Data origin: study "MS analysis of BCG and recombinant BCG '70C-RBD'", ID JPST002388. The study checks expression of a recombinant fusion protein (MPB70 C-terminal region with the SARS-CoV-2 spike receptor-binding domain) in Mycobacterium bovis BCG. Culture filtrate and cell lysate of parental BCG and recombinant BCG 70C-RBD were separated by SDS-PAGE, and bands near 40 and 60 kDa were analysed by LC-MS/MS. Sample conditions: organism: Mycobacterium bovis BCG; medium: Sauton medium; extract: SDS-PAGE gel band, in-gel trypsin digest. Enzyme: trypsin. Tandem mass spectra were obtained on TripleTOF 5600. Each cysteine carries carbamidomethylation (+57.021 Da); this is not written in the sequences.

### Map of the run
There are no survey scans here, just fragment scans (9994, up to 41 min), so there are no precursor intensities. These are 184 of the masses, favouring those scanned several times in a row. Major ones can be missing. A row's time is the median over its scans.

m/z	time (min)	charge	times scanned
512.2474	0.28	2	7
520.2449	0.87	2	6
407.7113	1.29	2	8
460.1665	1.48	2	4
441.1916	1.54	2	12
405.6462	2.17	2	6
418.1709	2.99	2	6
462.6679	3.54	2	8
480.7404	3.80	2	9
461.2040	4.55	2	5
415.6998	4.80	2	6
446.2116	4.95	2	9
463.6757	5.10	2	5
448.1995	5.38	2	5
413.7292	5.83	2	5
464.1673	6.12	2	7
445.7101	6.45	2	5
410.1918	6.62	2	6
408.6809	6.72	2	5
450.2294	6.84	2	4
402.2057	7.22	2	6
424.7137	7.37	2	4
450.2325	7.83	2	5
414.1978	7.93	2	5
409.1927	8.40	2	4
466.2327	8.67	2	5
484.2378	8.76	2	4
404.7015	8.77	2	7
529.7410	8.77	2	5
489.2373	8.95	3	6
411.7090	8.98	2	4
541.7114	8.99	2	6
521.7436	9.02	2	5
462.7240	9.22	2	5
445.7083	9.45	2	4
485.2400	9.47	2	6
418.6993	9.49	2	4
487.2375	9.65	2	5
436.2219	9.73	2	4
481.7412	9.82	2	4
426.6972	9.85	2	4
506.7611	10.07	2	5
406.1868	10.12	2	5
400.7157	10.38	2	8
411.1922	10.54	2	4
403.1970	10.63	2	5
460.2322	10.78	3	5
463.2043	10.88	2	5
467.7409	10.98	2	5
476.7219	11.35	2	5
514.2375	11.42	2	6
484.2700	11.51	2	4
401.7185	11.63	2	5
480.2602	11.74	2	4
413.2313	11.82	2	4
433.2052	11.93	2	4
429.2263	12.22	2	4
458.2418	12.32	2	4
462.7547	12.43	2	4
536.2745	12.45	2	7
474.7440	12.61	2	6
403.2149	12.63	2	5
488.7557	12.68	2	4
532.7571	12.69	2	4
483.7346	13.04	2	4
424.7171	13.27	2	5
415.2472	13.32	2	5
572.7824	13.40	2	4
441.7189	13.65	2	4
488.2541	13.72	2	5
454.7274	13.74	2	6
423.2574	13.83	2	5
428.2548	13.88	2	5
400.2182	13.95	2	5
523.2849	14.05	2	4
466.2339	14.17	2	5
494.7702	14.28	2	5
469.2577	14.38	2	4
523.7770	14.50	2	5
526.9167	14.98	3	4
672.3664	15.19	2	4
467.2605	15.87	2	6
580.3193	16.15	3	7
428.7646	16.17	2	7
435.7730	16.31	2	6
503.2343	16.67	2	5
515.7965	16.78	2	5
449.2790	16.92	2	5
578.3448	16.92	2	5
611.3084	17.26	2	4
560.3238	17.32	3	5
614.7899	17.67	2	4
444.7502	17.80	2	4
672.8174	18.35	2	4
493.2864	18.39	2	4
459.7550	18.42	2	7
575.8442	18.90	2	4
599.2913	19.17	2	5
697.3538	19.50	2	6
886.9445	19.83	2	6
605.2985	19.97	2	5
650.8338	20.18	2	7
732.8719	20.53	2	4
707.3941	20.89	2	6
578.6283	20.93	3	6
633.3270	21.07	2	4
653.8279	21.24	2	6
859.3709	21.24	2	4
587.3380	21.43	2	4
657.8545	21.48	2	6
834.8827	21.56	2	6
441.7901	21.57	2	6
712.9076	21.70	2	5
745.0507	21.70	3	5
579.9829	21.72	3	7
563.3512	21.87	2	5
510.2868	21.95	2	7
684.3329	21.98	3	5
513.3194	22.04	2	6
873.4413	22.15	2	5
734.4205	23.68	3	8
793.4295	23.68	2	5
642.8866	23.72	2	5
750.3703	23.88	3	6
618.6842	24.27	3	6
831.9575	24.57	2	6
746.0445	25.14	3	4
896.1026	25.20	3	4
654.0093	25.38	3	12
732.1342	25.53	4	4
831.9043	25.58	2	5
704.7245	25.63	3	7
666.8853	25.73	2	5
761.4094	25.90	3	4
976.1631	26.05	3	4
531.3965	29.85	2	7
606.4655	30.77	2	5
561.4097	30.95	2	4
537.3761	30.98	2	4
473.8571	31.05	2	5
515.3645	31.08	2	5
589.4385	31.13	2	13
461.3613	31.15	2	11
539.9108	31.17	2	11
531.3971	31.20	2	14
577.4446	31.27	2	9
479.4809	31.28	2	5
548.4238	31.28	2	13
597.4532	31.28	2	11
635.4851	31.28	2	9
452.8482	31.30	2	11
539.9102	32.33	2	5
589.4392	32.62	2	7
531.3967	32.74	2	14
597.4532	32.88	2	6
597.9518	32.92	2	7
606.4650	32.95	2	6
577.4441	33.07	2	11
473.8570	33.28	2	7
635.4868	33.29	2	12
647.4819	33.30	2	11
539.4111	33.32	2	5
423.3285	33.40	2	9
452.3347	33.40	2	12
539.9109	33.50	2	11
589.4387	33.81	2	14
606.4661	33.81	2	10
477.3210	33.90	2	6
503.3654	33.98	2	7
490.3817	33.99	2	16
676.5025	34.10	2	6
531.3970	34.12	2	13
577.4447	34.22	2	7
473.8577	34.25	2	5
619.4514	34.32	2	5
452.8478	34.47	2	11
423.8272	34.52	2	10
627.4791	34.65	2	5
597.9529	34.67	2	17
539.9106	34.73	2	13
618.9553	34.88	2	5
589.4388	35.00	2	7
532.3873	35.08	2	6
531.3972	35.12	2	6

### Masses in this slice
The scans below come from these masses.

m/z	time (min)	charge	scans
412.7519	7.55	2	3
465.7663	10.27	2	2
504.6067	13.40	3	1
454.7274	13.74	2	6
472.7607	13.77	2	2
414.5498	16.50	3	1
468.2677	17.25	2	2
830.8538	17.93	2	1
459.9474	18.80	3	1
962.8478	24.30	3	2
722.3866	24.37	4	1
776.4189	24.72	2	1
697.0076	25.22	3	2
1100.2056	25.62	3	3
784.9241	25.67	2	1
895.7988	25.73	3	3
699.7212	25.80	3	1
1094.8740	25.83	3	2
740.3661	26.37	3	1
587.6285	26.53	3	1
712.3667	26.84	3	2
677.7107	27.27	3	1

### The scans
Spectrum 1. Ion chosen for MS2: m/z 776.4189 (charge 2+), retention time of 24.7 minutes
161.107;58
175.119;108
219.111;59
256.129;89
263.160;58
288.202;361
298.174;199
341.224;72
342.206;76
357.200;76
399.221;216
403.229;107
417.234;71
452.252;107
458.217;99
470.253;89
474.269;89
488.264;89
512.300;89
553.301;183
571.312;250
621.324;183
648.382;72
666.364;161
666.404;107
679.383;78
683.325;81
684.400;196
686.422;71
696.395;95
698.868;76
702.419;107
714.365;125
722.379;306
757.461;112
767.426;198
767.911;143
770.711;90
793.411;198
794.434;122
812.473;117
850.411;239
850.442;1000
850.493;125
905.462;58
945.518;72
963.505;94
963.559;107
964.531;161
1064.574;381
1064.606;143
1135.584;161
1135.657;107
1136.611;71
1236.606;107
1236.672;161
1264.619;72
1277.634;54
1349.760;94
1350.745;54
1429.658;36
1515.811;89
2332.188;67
Ranked matches: {"TTITATLGATFADLR": 0.99}
Assignments: 175.12 [y1+] | 219.11 [int. FA] | 288.20 [y2+] | 298.17 [b3-H2O+] | 399.22 [b4-H2O+] | 403.23 [y3+] | 417.23 [b4+] | 470.25 [b5-H2O+] | 474.27 [y4+] | 488.26 [b5+] | 571.31 [b6-H2O+] | 621.32 [y5+] | 666.36 [y13-H2O++] | 684.40 [b7-H2O+] | 702.42 [b7+] | 722.38 [y6+] | 767.43 [parent-H2O++] | 767.91 [parent-NH3++] | 793.41 [y7+] | 812.47 [b9-H2O+] | 850.44 [y8+] | 945.52 [y9-H2O+] | 963.51 [y9+] | 1064.57 [y10+] | 1135.58 [y11+] | 1236.67 [y12+] | 1264.62 [b13+] | 1349.76 [y13+] | 1350.75 [y13+ iso1]

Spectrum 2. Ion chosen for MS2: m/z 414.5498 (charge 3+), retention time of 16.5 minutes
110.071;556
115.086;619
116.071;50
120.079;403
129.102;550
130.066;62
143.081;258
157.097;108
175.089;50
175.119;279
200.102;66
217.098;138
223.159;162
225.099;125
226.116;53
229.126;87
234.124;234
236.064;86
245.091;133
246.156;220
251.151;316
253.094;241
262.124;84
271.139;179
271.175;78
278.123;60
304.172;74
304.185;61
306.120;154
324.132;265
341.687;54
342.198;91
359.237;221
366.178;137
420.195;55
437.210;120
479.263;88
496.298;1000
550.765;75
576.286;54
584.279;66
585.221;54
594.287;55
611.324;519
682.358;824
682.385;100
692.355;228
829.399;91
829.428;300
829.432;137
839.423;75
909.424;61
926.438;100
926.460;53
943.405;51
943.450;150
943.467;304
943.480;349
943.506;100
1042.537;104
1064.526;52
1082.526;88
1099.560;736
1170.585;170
Ranked matches: {"AAGVNFADHLAR": 0.99}
Assignments: 110.07 [imm(H)] | 115.09 [a2+] | 120.08 [imm(F)] | 129.10 [int. GV-CO] | 143.08 [b2+] | 157.10 [int. GV] | 175.12 [y1+] | 200.10 [b3+] | 223.16 [int. HL-CO] | 225.10 [int. DH-CO] | 229.13 [y2-NH3+] | 246.16 [y2+] | 251.15 [int. HL] | 253.09 [int. DH] | 271.14 [int. GVN] | 324.13 [int. ADH] | 341.69 [y6++] | 359.24 [y3+] | 366.18 [int. DHL] | 437.21 [int. ADHL] | 479.26 [y4-NH3+] | 496.30 [y4+] | 594.29 [y5-NH3+] | 611.32 [y5+] | 682.36 [y6+] | 829.43 [y7+] | 926.44 [y8-NH3+] | 943.48 [y8+] | 1042.54 [y9+] | 1082.53 [y10-NH3+] | 1099.56 [y10+] | 1170.59 [y11+]

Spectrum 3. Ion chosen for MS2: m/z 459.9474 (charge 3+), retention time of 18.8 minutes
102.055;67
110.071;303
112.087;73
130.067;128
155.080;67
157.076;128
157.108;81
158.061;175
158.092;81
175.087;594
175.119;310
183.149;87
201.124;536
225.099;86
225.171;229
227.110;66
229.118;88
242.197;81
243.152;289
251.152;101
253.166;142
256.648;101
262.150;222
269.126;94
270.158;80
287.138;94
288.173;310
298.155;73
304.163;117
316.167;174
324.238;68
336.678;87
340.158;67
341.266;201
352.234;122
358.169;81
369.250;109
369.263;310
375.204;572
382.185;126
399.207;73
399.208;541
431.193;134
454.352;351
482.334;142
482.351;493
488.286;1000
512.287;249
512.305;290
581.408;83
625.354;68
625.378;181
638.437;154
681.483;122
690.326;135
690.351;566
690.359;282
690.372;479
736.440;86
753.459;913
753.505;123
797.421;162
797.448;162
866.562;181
Ranked matches: {"RIVIVGDILHSR": 0.99}
Assignments: 110.07 [imm(H)] | 112.09 [imm(R-NH3)] | 157.11 [y1-H2O+] | 158.09 [y1-NH3+] | 175.12 [y1+] | 242.20 [a2+] | 253.17 [b2-NH3+] | 256.65 [y4++] | 262.15 [y2+] | 341.27 [a3+] | 352.23 [b3-NH3+] | 369.25 [int. VIVG] | 369.26 [b3+] | 382.19 [y3-NH3+] | 399.21 [y3+] | 454.35 [a4+] | 482.35 [b4+] | 512.29 [y4+] | 581.41 [b5+] | 625.38 [y5+] | 638.44 [b6+] | 736.44 [b7-NH3+] | 753.46 [b7+] | 797.42 [y7+] | 866.56 [b8+]

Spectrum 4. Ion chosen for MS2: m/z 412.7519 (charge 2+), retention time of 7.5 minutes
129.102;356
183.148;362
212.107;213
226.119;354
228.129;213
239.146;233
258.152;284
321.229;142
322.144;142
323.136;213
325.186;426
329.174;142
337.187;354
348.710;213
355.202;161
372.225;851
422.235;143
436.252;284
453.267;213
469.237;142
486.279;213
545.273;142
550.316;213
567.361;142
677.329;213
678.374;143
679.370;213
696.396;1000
Ranked matches: {"KPLNPQK": 0.99}
Assignments: 129.10 [y1-H2O+] | 226.12 [int. PQ] | 228.13 [int. LN] | 258.15 [y2-NH3+] | 321.23 [b3-H2O+] | 325.19 [int. PLN] | 348.71 [y6++] | 355.20 [y3-NH3+] | 372.23 [y3+] | 422.24 [int. PLNP] | 436.25 [b4-NH3+] | 453.27 [b4+] | 469.24 [y4-NH3+] | 486.28 [y4+] | 550.32 [b5+] | 678.37 [b6+] | 679.37 [y6-NH3+] | 696.40 [y6+]

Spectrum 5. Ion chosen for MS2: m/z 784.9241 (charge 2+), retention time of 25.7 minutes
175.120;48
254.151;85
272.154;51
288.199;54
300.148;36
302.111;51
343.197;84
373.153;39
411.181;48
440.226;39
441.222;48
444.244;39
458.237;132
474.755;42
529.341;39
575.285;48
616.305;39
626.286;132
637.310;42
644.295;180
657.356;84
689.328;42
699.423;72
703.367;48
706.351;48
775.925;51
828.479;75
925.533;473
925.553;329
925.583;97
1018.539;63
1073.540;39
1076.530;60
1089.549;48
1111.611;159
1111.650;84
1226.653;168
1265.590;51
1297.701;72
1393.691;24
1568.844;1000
Ranked matches: {"ATVADWPEGLAAVLR": 0.99}
Assignments: 175.12 [y1+] | 254.15 [b3-H2O+] | 272.15 [b3+] | 288.20 [y2+] | 300.15 [int. EGL] | 302.11 [int. DW] | 343.20 [b4+] | 373.15 [int. ADW] | 440.23 [b5-H2O+] | 458.24 [b5+] | 529.34 [y5+] | 616.31 [a6+] | 626.29 [b6-H2O+] | 644.30 [b6+] | 699.42 [y7+] | 775.93 [parent-H2O++] | 828.48 [y8+] | 925.55 [y9+] | 1111.61 [y10+] | 1226.65 [y11+] | 1297.70 [y12+] | 1568.84 [parent+]

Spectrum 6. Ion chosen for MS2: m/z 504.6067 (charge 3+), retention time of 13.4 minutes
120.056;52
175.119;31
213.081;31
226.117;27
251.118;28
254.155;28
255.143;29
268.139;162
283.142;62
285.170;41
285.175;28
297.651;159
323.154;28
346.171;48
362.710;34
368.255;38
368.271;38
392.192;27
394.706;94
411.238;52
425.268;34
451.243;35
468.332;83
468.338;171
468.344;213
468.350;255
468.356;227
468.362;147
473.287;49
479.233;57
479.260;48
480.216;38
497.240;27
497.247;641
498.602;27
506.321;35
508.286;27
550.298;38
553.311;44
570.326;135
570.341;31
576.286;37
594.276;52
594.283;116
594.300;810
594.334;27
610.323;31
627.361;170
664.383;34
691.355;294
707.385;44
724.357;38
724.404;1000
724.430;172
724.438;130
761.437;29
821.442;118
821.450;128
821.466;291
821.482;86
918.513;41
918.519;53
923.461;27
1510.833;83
Ranked matches: {"QRPDPPPPGPGQLR": 0.99}
Assignments: 175.12 [y1+] | 268.14 [b2-NH3+] | 283.14 [int. PGQ] | 285.17 [b2+] | 297.65 [b5++] | 346.17 [b6++] | 362.71 [y7++] | 394.71 [b7++] | 411.24 [y8++] | 451.24 [y9-NH3++] | 473.29 [y4+] | 479.23 [b4-H2O+] | 480.22 [b4-NH3+] | 497.25 [b4+] | 498.60 [parent-H2O+++] | 508.29 [y10++] | 550.30 [int. PGPGQL] | 553.31 [y5-NH3+] | 570.34 [y5+] | 576.29 [b5-H2O+] | 594.30 [b5+] | 610.32 [y6-NH3+] | 627.36 [y6+] | 691.36 [b6+] | 707.39 [y7-NH3+] | 724.40 [y7+] | 821.47 [y8+] | 918.51 [y9+]

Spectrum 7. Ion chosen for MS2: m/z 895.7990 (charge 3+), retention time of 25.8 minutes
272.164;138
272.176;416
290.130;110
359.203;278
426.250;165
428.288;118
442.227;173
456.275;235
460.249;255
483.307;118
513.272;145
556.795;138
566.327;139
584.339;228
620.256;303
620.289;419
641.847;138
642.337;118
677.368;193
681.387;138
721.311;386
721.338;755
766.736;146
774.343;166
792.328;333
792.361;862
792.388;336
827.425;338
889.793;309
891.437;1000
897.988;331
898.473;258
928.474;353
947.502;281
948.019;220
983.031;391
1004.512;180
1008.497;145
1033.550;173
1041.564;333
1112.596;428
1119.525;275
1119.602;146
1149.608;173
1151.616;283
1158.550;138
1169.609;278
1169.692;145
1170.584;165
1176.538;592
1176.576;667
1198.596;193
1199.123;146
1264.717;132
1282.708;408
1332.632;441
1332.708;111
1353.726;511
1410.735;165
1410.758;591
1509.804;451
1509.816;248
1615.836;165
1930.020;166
Ranked matches: {"LGTALGAN(+0.98)GATLAGLAGVGDLVATCTSPR": 0.90}
Assignments: 272.16 [b3+] | 272.18 [y2+] | 359.20 [y3+] | 428.29 [a5+] | 442.23 [y4-H2O+] | 456.28 [b5+] | 460.25 [y4+] | 566.33 [b7-H2O+] | 584.34 [b7+] | 620.29 [y5+] | 721.34 [y6+] | 774.34 [y7-H2O+] | 792.36 [y7+] | 827.43 [b10+] | 889.79 [parent-H2O+++] | 891.44 [y8+] | 928.47 [b11+] | 1004.51 [y9+] | 1041.56 [b12+] | 1112.60 [b13+] | 1119.53 [y10+] | 1151.62 [b14-H2O+] | 1158.55 [y11-H2O+] | 1169.61 [b14+] | 1176.58 [y11+] | 1198.60 [y26-H2O++] | 1199.12 [y26-NH3++] | 1264.72 [b15-H2O+] | 1282.71 [b15+] | 1332.63 [y13+] | 1353.73 [b16+] | 1410.76 [b17+] | 1509.82 [b18+] | 1930.02 [y20+]

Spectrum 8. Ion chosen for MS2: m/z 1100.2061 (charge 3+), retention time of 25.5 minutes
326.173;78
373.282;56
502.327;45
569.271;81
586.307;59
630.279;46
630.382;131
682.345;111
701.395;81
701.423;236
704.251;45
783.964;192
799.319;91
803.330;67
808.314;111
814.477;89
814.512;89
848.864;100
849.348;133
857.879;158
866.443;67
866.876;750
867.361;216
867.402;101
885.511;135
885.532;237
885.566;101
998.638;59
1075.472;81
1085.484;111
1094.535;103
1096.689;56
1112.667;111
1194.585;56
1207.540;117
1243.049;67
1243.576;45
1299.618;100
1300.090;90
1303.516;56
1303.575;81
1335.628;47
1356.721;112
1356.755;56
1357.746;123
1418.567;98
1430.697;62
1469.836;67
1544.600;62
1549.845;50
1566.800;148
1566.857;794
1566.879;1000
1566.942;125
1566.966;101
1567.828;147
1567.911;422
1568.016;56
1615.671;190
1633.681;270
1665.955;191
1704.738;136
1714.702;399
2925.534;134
Ranked matches: {"GGNPLFQSHM(+15.99)W(+31.99)DGSAVPIDENLAIAQELLK": 0.90}
Assignments: 326.17 [int. PID] | 373.28 [y3+] | 502.33 [y4+] | 569.27 [b6-NH3+] | 586.31 [b6+] | 630.38 [y5+] | 682.35 [int. PIDENL] | 701.42 [y6+] | 783.96 [y14++] | 808.31 [b15-H2O++] | 814.51 [y7+] | 857.88 [b16-H2O++] | 866.88 [b16++] | 885.53 [y8+] | 998.64 [y9+] | 1085.48 [b10+] | 1094.54 [parent-NH3+++] | 1112.67 [y10+] | 1207.54 [b22++] | 1243.05 [b23++] | 1299.62 [b24++] | 1303.58 [b11+] | 1356.72 [y12+] | 1357.75 [y12+ iso1] | 1418.57 [b12+] | 1430.70 [y25++] | 1469.84 [y13+] | 1544.60 [b14-H2O+] | 1549.85 [y14-NH3+] | 1566.88 [y14+] | 1615.67 [b15-H2O+] | 1633.68 [b15+] | 1665.96 [y15+] | 1714.70 [b16-H2O+]

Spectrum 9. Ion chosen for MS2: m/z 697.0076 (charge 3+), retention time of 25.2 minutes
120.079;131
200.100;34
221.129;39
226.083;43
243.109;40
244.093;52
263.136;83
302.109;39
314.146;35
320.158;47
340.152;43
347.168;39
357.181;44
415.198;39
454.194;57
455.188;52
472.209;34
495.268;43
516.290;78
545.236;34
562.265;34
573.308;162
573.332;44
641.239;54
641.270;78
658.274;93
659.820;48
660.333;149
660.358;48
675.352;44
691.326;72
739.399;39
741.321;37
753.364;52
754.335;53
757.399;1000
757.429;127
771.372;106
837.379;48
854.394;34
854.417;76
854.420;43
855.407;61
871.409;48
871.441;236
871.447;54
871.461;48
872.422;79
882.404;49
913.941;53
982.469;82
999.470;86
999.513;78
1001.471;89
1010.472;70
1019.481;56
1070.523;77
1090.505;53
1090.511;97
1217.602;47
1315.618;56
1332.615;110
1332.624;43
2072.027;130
Ranked matches: {"QDIDWITFAQNPSGPRPF": 0.99}
Assignments: 120.08 [imm(F)] | 200.10 [int. AQ] | 226.08 [b2-H2O+] | 243.11 [int. QN] | 244.09 [b2+] | 263.14 [y2+] | 302.11 [int. DW] | 314.15 [int. AQN] | 320.16 [int. TFA] | 340.15 [b3-NH3+] | 347.17 [int. FAQ] | 357.18 [b3+] | 415.20 [int. IDW] | 454.19 [b4-H2O+] | 455.19 [b4-NH3+] | 472.21 [b4+] | 495.27 [int. PSGPR] | 516.29 [y4+] | 573.31 [y5+] | 641.27 [b5-NH3+] | 658.27 [b5+] | 659.82 [y12++] | 660.36 [y6+] | 691.33 [parent-NH3+++] | 739.40 [y7-H2O+] | 753.36 [b6-H2O+] | 754.34 [b6-NH3+] | 757.40 [y7+] | 771.37 [b6+] | 854.39 [b7-H2O+] | 854.42 [y8-NH3+] | 855.41 [b7-NH3+] | 871.44 [y8+] | 872.42 [b7+] | 913.94 [b16++] | 982.47 [y9-NH3+] | 999.51 [y9+] | 1001.47 [b8-H2O+] | 1019.48 [b8+] | 1070.52 [y10+] | 1090.51 [b9+] | 1217.60 [y11+] | 1315.62 [b11-NH3+] | 1332.62 [b11+]

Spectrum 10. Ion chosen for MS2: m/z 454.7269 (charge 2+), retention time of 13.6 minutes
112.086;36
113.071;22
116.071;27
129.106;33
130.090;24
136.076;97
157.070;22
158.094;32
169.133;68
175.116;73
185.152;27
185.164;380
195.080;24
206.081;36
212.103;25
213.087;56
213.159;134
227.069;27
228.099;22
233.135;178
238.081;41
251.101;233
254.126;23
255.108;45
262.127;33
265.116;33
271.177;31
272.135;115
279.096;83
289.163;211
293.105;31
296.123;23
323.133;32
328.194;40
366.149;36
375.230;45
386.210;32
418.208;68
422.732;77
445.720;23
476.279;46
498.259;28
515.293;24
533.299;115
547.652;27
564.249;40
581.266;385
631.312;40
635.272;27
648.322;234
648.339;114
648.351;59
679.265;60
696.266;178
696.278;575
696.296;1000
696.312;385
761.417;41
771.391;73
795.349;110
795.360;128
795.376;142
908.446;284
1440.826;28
Ranked matches: {"LVDYENR": 0.99}
Assignments: 112.09 [imm(R-NH3)] | 136.08 [imm(Y)] | 158.09 [y1-NH3+] | 175.12 [y1+] | 185.16 [a2+] | 213.16 [b2+] | 251.10 [int. DY-CO] | 272.14 [y2-NH3+] | 279.10 [int. DY] | 289.16 [y2+] | 328.19 [b3+] | 418.21 [y3+] | 445.72 [parent-H2O++] | 564.25 [y4-NH3+] | 581.27 [y4+] | 679.27 [y5-NH3+] | 696.30 [y5+] | 795.36 [y6+] | 908.45 [parent+]
Another precursor seems to contribute: M(+15.99)IDGTSLR (2+, m/z 454.73): 375.23 [y3+] | 476.28 [y4+] | 533.30 [y5+] | 648.34 [y6+] | 761.42 [y7+]

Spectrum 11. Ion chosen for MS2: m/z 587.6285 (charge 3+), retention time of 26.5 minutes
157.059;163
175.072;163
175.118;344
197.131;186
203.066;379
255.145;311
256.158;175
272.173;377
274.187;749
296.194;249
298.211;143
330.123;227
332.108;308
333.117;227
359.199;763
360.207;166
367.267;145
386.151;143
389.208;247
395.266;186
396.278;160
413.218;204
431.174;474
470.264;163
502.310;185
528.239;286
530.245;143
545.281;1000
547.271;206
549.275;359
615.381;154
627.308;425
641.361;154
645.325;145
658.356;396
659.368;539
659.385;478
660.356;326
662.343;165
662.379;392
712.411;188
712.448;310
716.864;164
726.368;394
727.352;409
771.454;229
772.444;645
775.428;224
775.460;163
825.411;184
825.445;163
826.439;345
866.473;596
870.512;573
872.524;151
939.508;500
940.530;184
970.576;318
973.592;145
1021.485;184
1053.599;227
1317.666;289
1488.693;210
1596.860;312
Ranked matches: no peptide assigned

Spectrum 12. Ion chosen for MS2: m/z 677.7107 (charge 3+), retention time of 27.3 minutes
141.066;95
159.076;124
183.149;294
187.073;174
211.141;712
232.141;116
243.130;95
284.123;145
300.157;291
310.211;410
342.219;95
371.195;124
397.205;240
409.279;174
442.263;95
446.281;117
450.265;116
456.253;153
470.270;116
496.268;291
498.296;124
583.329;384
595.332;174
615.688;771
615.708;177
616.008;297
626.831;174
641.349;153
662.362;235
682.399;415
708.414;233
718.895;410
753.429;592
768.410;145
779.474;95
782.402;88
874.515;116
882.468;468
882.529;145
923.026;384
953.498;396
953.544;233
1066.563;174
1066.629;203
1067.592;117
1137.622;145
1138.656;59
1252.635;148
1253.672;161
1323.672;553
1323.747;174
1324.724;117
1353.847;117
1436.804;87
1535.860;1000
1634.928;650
Ranked matches: {"GEPLVVLADALAEAVHTIGR": 0.99}
Assignments: 159.08 [a2+] | 183.15 [int. PL-CO] | 187.07 [b2+] | 211.14 [int. PL] | 232.14 [y2+] | 284.12 [b3+] | 300.16 [int. LAD] | 310.21 [int. PLV] | 371.20 [int. LADA] | 397.21 [b4+] | 409.28 [int. PLVV] | 446.28 [y4+] | 496.27 [b5+] | 583.33 [y5+] | 595.33 [b6+] | 615.69 [y18+++] | 626.83 [y12++] | 662.36 [y13++] | 682.40 [y6+] | 708.41 [b7+] | 718.90 [y14++] | 753.43 [y7+] | 768.41 [y15++] | 779.47 [b8+] | 874.52 [y17++] | 882.47 [y8+] | 923.03 [y18++] | 953.50 [y9+] | 1066.63 [y10+] | 1137.62 [y11+] | 1252.64 [y12+] | 1323.67 [y13+] | 1436.80 [y14+] | 1535.86 [y15+] | 1634.93 [y16+]

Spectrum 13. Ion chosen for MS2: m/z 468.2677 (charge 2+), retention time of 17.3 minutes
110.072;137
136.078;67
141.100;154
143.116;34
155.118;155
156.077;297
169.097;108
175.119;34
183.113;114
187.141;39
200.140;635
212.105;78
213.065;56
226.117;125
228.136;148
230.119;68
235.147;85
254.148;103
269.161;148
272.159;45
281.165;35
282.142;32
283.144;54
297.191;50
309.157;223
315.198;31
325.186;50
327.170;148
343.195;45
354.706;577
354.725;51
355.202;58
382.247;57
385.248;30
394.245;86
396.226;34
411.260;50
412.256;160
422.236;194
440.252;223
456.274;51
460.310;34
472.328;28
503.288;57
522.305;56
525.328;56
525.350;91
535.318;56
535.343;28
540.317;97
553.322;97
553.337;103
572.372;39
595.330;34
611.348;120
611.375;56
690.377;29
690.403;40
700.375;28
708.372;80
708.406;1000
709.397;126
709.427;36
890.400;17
Ranked matches: {"NIPAGTLIH": 0.99}
Assignments: 110.07 [imm(H)] | 141.10 [int. PA-CO] | 156.08 [y1+] | 169.10 [int. PA] | 200.14 [a2+] | 212.11 [int. AGT-H2O] | 226.12 [int. PAG] | 228.14 [b2+] | 230.12 [int. AGT] | 254.15 [int. GTL-H2O] | 269.16 [y2+] | 272.16 [int. GTL] | 297.19 [a3+] | 325.19 [b3+] | 327.17 [int. PAGT] | 343.20 [int. AGTL] | 354.71 [y7++] | 355.20 [y7++ iso1] | 382.25 [y3+] | 385.25 [int. GTLI] | 396.23 [b4+] | 440.25 [int. PAGTL] | 522.31 [y5-H2O+] | 540.32 [y5+] | 553.34 [int. PAGTLI] | 611.35 [y6+] | 690.40 [y7-H2O+] | 708.41 [y7+]

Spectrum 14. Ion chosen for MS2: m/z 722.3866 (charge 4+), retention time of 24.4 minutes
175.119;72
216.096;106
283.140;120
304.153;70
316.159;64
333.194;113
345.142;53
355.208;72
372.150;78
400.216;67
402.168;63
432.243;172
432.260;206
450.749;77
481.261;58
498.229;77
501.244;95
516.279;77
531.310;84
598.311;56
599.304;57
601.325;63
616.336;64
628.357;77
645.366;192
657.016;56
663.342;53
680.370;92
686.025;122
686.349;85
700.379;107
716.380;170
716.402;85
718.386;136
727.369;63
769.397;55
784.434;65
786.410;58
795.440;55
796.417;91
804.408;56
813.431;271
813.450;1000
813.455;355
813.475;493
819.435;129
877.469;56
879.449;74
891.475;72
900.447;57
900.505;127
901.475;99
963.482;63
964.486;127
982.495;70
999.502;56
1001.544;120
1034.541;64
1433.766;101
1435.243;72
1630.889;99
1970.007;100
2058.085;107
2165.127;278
Ranked matches: {"TNSSLLTSILTYHVVAGQTSPANVVGTR": 0.99}
Assignments: 175.12 [y1+] | 216.10 [b2+] | 283.14 [int. PAN] | 316.16 [y3-NH3+] | 333.19 [y3+] | 372.15 [b4-H2O+] | 432.26 [y4+] | 450.75 [y9++] | 501.24 [int. TYHV] | 531.31 [y5+] | 598.31 [b6-H2O+] | 599.30 [b6-NH3+] | 616.34 [b6+] | 628.36 [y6-NH3+] | 645.37 [y6+] | 716.38 [b13++] | 716.40 [y7+] | 786.41 [b8-H2O+] | 795.44 [y23+++] | 796.42 [y8-NH3+] | 804.41 [b8+] | 813.46 [y8+] | 879.45 [b17++] | 900.45 [b9-NH3+] | 900.51 [y9+] | 1001.54 [y10+] | 1970.01 [y19+]
Another precursor seems to contribute: QVATDLAAQTMAGSAAM(+15.99)LLER (3+, m/z 722.03): 400.22 [b4+] | 819.44 [y7+] | 963.48 [y9+] | 999.50 [b10+] | 1034.54 [y10+]

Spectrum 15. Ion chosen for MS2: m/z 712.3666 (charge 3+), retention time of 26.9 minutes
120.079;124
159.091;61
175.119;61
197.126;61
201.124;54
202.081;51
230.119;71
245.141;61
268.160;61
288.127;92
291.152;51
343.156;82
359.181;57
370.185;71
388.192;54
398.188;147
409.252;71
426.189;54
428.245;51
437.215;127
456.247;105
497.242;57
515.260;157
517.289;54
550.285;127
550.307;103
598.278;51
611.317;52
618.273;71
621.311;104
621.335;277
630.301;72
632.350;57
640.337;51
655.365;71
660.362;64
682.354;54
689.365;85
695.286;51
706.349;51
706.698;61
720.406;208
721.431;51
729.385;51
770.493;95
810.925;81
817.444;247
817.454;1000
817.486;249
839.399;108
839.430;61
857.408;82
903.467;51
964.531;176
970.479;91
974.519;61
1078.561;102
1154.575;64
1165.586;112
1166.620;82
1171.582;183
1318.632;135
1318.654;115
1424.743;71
Ranked matches: {"GATWVDGGLLSNFPVALFDR": 0.99}
Assignments: 120.08 [imm(F)] | 159.09 [imm(W)] | 175.12 [y1+] | 197.13 [int. PV] | 201.12 [int. LS] | 202.08 [int. SN] | 230.12 [b3+] | 343.16 [int. DGGL] | 398.19 [b4-H2O+] | 428.25 [int. LLSN] | 437.22 [y3+] | 497.24 [b5-H2O+] | 515.26 [b5+] | 550.31 [y4+] | 621.34 [y5+] | 630.30 [b6+] | 706.35 [parent-H2O+++] | 706.70 [parent-NH3+++] | 720.41 [y6+] | 810.93 [y15++] | 817.45 [y7+] | 839.40 [b9-H2O+] | 857.41 [b9+] | 964.53 [y8+] | 970.48 [b10+] | 1078.56 [y9+] | 1154.58 [b12-NH3+] | 1165.59 [y10+] | 1171.58 [b12+] | 1318.63 [b13+]

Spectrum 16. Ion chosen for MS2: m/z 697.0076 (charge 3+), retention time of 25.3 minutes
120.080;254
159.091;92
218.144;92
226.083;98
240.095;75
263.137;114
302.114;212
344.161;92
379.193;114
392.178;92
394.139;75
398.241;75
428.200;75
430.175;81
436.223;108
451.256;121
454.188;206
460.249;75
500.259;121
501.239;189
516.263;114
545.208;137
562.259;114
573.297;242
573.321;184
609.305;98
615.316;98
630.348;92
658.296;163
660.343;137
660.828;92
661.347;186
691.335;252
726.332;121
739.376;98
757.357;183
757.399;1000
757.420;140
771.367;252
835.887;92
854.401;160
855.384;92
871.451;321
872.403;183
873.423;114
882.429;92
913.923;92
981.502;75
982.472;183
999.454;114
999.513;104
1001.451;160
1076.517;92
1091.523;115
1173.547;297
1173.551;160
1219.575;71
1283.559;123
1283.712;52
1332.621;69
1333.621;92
The same precursor as scan 9 and at about the same time. Recurring here: that scan's b11+, b16++, y2+, y5+, y6+, y7+, y8+ and y9+.
Ranked matches: {"QDIDWITFAQNPSGPRPF": 0.99}
Assignments: 120.08 [imm(F)] | 159.09 [imm(W)] | 226.08 [b2-H2O+] | 263.14 [y2+] | 302.11 [int. DW] | 379.19 [y7++] | 436.22 [y8++] | 454.19 [b4-H2O+] | 500.26 [y9++] | 573.32 [y5+] | 609.31 [y11++] | 658.30 [b5+] | 660.34 [y6+] | 691.34 [parent-NH3+++] | 739.38 [y7-H2O+] | 757.40 [y7+] | 771.37 [b6+] | 854.40 [b7-H2O+] | 855.38 [b7-NH3+] | 871.45 [y8+] | 872.40 [b7+] | 913.92 [b16++] | 981.50 [y9-H2O+] | 982.47 [y9-NH3+] | 999.51 [y9+] | 1001.45 [b8-H2O+] | 1332.62 [b11+] | 1333.62 [b11+ iso1]

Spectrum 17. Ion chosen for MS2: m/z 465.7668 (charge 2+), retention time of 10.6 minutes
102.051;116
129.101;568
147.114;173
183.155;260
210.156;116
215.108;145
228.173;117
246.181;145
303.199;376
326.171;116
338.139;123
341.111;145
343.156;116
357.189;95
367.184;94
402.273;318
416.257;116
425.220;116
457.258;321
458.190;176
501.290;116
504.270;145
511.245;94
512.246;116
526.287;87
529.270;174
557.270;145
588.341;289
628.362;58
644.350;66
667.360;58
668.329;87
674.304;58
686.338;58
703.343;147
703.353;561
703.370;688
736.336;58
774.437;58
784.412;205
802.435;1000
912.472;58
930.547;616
Ranked matches: {"KVDGEVGVK": 0.99}
Assignments: 129.10 [y1-H2O+] | 147.11 [y1+] | 210.16 [b2-H2O+] | 215.11 [int. VD] | 228.17 [b2+] | 246.18 [y2+] | 303.20 [y3+] | 326.17 [b3-NH3+] | 402.27 [y4+] | 457.26 [parent-NH3++] | 511.25 [b5-H2O+] | 512.25 [b5-NH3+] | 529.27 [b5+] | 588.34 [y6+] | 667.36 [b7-H2O+] | 668.33 [b7-NH3+] | 686.34 [y7-NH3+] | 703.37 [y7+] | 784.41 [b8+] | 802.44 [y8+]

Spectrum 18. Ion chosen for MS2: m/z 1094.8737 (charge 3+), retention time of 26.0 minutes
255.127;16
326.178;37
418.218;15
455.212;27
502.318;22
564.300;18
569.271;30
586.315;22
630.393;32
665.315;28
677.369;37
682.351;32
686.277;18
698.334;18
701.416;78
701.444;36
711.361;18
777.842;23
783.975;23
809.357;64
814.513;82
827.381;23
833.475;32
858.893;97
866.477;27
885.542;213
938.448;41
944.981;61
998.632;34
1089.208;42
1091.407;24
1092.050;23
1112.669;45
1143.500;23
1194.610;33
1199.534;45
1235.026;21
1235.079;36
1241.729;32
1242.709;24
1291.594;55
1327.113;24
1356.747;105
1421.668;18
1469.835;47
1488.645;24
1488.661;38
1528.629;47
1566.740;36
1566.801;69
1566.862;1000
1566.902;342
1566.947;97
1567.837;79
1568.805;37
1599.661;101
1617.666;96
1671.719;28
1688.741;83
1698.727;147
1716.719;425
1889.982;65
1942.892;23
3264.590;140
Relative to scan 8, the neutral mass is about 16.00 Da lighter. Shared peaks include scan 8's y6+, y7+, y8+, y9+, y10+, y12+, y13+ and y14+. Moved by the same mass, divided by the ion's charge: scan 8's b15+ to 1617.67, b16++ to 858.89, b22++ to 1199.53, b24++ to 1291.59.
Ranked matches: {"GGNPLFQSHMW(+31.99)DGSAVPIDENLAIAQELLK": 0.50, "GGNPLFQSHM(+31.99)WDGSAVPIDENLAIAQELLK": 0.35}
The doubt is over which residue is modified.
Assignments, assuming the first: 455.21 [int. PIDE] | 502.32 [y4+] | 569.27 [b6-NH3+] | 586.32 [b6+] | 630.39 [y5+] | 682.35 [int. PIDENL] | 701.42 [y6+] | 809.36 [b15++] | 814.51 [y7+] | 833.48 [y15++] | 858.89 [b16++] | 885.54 [y8+] | 938.45 [b9+] | 998.63 [y9+] | 1089.21 [parent-NH3+++] | 1112.67 [y10+] | 1199.53 [b22++] | 1235.08 [b23++] | 1241.73 [y11+] | 1291.59 [b24++] | 1327.11 [b25++] | 1356.75 [y12+] | 1469.84 [y13+] | 1528.63 [b14-H2O+] | 1566.86 [y14+] | 1568.81 [b29++] | 1599.66 [b15-H2O+] | 1617.67 [b15+] | 1688.74 [a16+] | 1698.73 [b16-H2O+] | 1716.72 [b16+]

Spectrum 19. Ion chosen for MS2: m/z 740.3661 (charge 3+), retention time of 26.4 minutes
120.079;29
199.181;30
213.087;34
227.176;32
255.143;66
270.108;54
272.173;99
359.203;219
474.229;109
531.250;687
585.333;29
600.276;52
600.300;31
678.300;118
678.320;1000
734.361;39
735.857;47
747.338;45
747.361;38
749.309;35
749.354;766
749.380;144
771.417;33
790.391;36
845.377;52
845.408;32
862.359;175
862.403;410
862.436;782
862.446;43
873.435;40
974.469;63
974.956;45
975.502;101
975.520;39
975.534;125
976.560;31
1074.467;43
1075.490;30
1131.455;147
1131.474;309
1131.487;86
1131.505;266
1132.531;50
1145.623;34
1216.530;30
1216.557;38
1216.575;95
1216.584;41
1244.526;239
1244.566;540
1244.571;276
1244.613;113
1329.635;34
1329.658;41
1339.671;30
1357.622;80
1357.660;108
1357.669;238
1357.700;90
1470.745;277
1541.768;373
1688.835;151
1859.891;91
Ranked matches: {"RGEAWFDPDGLILAFGDSPR": 0.99}
Assignments: 120.08 [imm(F)] | 199.18 [int. LI-CO] | 213.09 [int. DP] | 227.18 [int. LI] | 255.14 [y2-NH3+] | 270.11 [int. PDG] | 272.17 [y2+] | 359.20 [y3+] | 474.23 [y4+] | 531.25 [y5+] | 600.30 [b5+] | 678.32 [y6+] | 734.36 [parent-H2O+++] | 735.86 [b13++] | 747.36 [b6+] | 749.35 [y7+] | 845.38 [b7-NH3+] | 845.41 [y8-NH3+] | 862.40 [b7+] | 862.45 [y8+] | 873.44 [b16++] | 974.47 [b18++] | 974.96 [b18++ iso1] | 975.52 [y9+] | 1074.47 [b9+] | 1131.49 [b10+] | 1145.62 [y11+] | 1216.58 [a11+] | 1244.57 [b11+] | 1329.66 [a12+] | 1339.67 [b12-H2O+] | 1357.66 [b12+] | 1357.70 [y13+] | 1470.75 [b13+] | 1541.77 [b14+] | 1688.84 [b15+] | 1859.89 [y17-NH3+]

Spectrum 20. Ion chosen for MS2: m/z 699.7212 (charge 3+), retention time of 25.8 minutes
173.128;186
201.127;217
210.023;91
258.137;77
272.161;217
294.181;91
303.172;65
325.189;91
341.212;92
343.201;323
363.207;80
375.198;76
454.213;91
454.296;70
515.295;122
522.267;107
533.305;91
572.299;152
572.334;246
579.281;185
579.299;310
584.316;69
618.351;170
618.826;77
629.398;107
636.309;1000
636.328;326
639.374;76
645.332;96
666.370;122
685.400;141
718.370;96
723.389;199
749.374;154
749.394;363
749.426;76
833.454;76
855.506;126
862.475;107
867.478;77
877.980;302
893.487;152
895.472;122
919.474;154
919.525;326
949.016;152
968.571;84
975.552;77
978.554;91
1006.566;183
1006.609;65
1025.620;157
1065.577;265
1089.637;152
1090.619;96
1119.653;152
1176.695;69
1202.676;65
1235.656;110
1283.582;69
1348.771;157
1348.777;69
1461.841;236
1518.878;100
Ranked matches: {"TVAAPPVCVLGLGLIGGSIM(+15.99)R": 0.99}
Assignments: 173.13 [a2+] | 201.13 [b2+] | 272.16 [b3+] | 294.18 [int. PPV] | 325.19 [b4-H2O+] | 341.21 [int. LGLG] | 343.20 [b4+] | 375.20 [y7++] | 454.21 [int. PPVC] | 515.30 [y5-CH4SO+] | 522.27 [y4+] | 579.30 [y5+] | 618.35 [b7-H2O+] | 636.31 [y6+] | 666.37 [int. PPVCVL] | 685.40 [y7-CH4SO+] | 749.39 [y7+] | 855.51 [y9-CH4SO+] | 862.48 [y8+] | 867.48 [a9+] | 877.98 [y17++] | 895.47 [b9+] | 919.53 [y9+] | 949.02 [y19++] | 1025.62 [y11-CH4SO+] | 1065.58 [b11+] | 1089.64 [y11+] | 1202.68 [y12+] | 1235.66 [b13+] | 1348.77 [b14+] | 1461.84 [b15+] | 1518.88 [b16+]

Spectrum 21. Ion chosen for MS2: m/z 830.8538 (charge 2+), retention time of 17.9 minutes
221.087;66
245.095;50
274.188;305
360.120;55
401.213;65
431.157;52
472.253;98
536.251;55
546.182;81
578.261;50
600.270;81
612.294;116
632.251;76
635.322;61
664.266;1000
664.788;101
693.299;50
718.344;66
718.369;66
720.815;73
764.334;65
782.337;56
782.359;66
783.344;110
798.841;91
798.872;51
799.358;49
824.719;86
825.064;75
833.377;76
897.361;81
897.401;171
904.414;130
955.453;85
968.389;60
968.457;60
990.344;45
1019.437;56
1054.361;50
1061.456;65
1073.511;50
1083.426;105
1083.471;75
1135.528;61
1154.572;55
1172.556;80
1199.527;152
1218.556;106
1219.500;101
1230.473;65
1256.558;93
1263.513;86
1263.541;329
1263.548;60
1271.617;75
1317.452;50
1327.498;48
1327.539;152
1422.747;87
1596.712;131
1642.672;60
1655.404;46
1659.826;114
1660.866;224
Ranked matches: {"YGLPM(+15.99)DADMVM(+31.99)DVR": 0.45, "YGLPM(+15.99)DADM(+31.99)VMDVR": 0.40}
The doubt is over which residue is modified.
Assignments, assuming the first: 221.09 [b2+] | 274.19 [y2+] | 360.12 [int. PM(+15.99)D] | 431.16 [int. PM(+15.99)DA] | 546.18 [int. PM(+15.99)DAD] | 578.26 [b5+] | 664.27 [y11++] | 693.30 [b6+] | 720.82 [y12++] | 764.33 [b7+] | 782.36 [y6+] | 798.84 [parent-CH4SO++] | 897.36 [y7+] | 968.39 [y8+] | 1083.43 [y9+] | 1230.47 [y10+] | 1263.54 [y11-CH4SO+] | 1327.54 [y11+]

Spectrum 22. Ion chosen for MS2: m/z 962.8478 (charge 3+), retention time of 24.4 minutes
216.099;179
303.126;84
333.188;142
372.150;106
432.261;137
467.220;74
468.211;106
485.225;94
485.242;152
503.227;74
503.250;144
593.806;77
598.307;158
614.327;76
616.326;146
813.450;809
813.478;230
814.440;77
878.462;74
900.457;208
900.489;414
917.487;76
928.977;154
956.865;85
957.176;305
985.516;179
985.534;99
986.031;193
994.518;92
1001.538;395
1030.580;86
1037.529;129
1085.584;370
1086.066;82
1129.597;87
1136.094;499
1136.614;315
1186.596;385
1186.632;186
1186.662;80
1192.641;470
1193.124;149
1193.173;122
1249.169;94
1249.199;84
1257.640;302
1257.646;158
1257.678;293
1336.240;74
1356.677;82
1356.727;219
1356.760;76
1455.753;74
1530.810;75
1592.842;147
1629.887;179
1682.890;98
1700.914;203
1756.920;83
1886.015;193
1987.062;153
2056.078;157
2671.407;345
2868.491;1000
Same neutral mass as scan 14, in a different charge state and at about the same time. Recurring here: scan 14's b2+, b6+, y3+, y4+, y8+, y9+ and y10+.
Ranked matches: {"TNSSLLTSILTYHVVAGQTSPANVVGTR": 0.99}
Assignments: 216.10 [b2+] | 303.13 [b3+] | 333.19 [y3+] | 372.15 [b4-H2O+] | 432.26 [y4+] | 485.24 [b5-H2O+] | 503.25 [b5+] | 593.81 [y12++] | 598.31 [b6-H2O+] | 616.33 [b6+] | 813.45 [y8+] | 814.44 [y8+ iso1] | 878.46 [y17++] | 900.46 [b9-NH3+] | 900.49 [y9+] | 917.49 [b9+] | 928.98 [y18++] | 956.87 [parent-H2O+++] | 957.18 [parent-NH3+++] | 985.52 [b19-NH3++] | 985.53 [y19++] | 986.03 [y19++ iso1] | 1001.54 [y10+] | 1030.58 [b10+] | 1037.53 [b20++] | 1085.58 [y21++] | 1086.07 [b21++] | 1129.60 [y11+] | 1136.09 [y22++] | 1136.61 [y22++ iso1] | 1186.63 [y12+] | 1192.64 [y23++] | 1193.12 [y23++ iso1] | 1249.20 [y24++] | 1257.65 [y13+] | 1336.24 [y26++] | 1356.73 [y14+] | 1455.75 [y15+] | 1530.81 [b14+] | 1592.84 [y16+] | 1629.89 [b15+] | 1682.89 [b16-H2O+] | 1700.91 [b16+] | 1886.02 [b18+] | 1987.06 [b19+] | 2056.08 [b20-H2O+] | 2671.41 [y26+]

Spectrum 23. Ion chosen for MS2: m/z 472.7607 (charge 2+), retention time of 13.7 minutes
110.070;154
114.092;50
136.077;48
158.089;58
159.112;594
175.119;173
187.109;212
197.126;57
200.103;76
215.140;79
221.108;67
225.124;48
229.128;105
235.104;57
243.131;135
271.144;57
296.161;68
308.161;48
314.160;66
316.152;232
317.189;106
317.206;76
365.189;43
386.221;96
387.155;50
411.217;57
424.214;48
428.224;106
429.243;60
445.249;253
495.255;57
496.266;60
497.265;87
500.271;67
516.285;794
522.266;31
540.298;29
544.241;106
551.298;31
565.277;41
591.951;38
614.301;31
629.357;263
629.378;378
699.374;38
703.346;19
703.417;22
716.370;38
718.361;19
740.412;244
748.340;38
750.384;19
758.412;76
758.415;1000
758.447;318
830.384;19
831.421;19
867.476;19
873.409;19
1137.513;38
Ranked matches: {"SVELAQAAR": 0.99}
Assignments: 158.09 [y1-NH3+] | 159.11 [a2+] | 175.12 [y1+] | 187.11 [b2+] | 200.10 [int. AQ] | 215.14 [int. EL-CO] | 225.12 [int. EL-H2O] | 229.13 [y2-NH3+] | 243.13 [int. EL] | 271.14 [int. AQA] | 316.15 [b3+] | 317.19 [y3+] | 411.22 [b4-H2O+] | 428.22 [y4-NH3+] | 429.24 [b4+] | 445.25 [y4+] | 500.27 [b5+] | 516.29 [y5+] | 629.38 [y6+] | 699.37 [b7+] | 740.41 [y7-H2O+] | 758.42 [y7+]

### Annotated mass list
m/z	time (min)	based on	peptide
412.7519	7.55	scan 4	KPLNPQK
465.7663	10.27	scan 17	KVDGEVGVK
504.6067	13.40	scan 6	QRPDPPPPGPGQLR
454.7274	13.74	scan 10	LVDYENR
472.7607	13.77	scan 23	SVELAQAAR
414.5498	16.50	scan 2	AAGVNFADHLAR
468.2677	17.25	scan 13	NIPAGTLIH
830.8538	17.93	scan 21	YGLPM(+15.99)DADMVM(+31.99)DVR (site uncertain)
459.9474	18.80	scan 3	RIVIVGDILHSR
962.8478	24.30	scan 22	TNSSLLTSILTYHVVAGQTSPANVVGTR
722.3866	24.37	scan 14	TNSSLLTSILTYHVVAGQTSPANVVGTR
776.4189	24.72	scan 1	TTITATLGATFADLR
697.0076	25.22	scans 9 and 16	QDIDWITFAQNPSGPRPF
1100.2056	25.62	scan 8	GGNPLFQSHM(+15.99)W(+31.99)DGSAVPIDENLAIAQELLK
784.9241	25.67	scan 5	ATVADWPEGLAAVLR
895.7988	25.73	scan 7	LGTALGAN(+0.98)GATLAGLAGVGDLVATCTSPR
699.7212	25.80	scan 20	TVAAPPVCVLGLGLIGGSIM(+15.99)R
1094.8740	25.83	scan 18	GGNPLFQSHMW(+31.99)DGSAVPIDENLAIAQELLK (site uncertain)
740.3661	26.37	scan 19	RGEAWFDPDGLILAFGDSPR
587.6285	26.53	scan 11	not assigned
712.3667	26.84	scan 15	GATWVDGGLLSNFPVALFDR
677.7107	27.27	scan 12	GEPLVVLADALAEAVHTIGR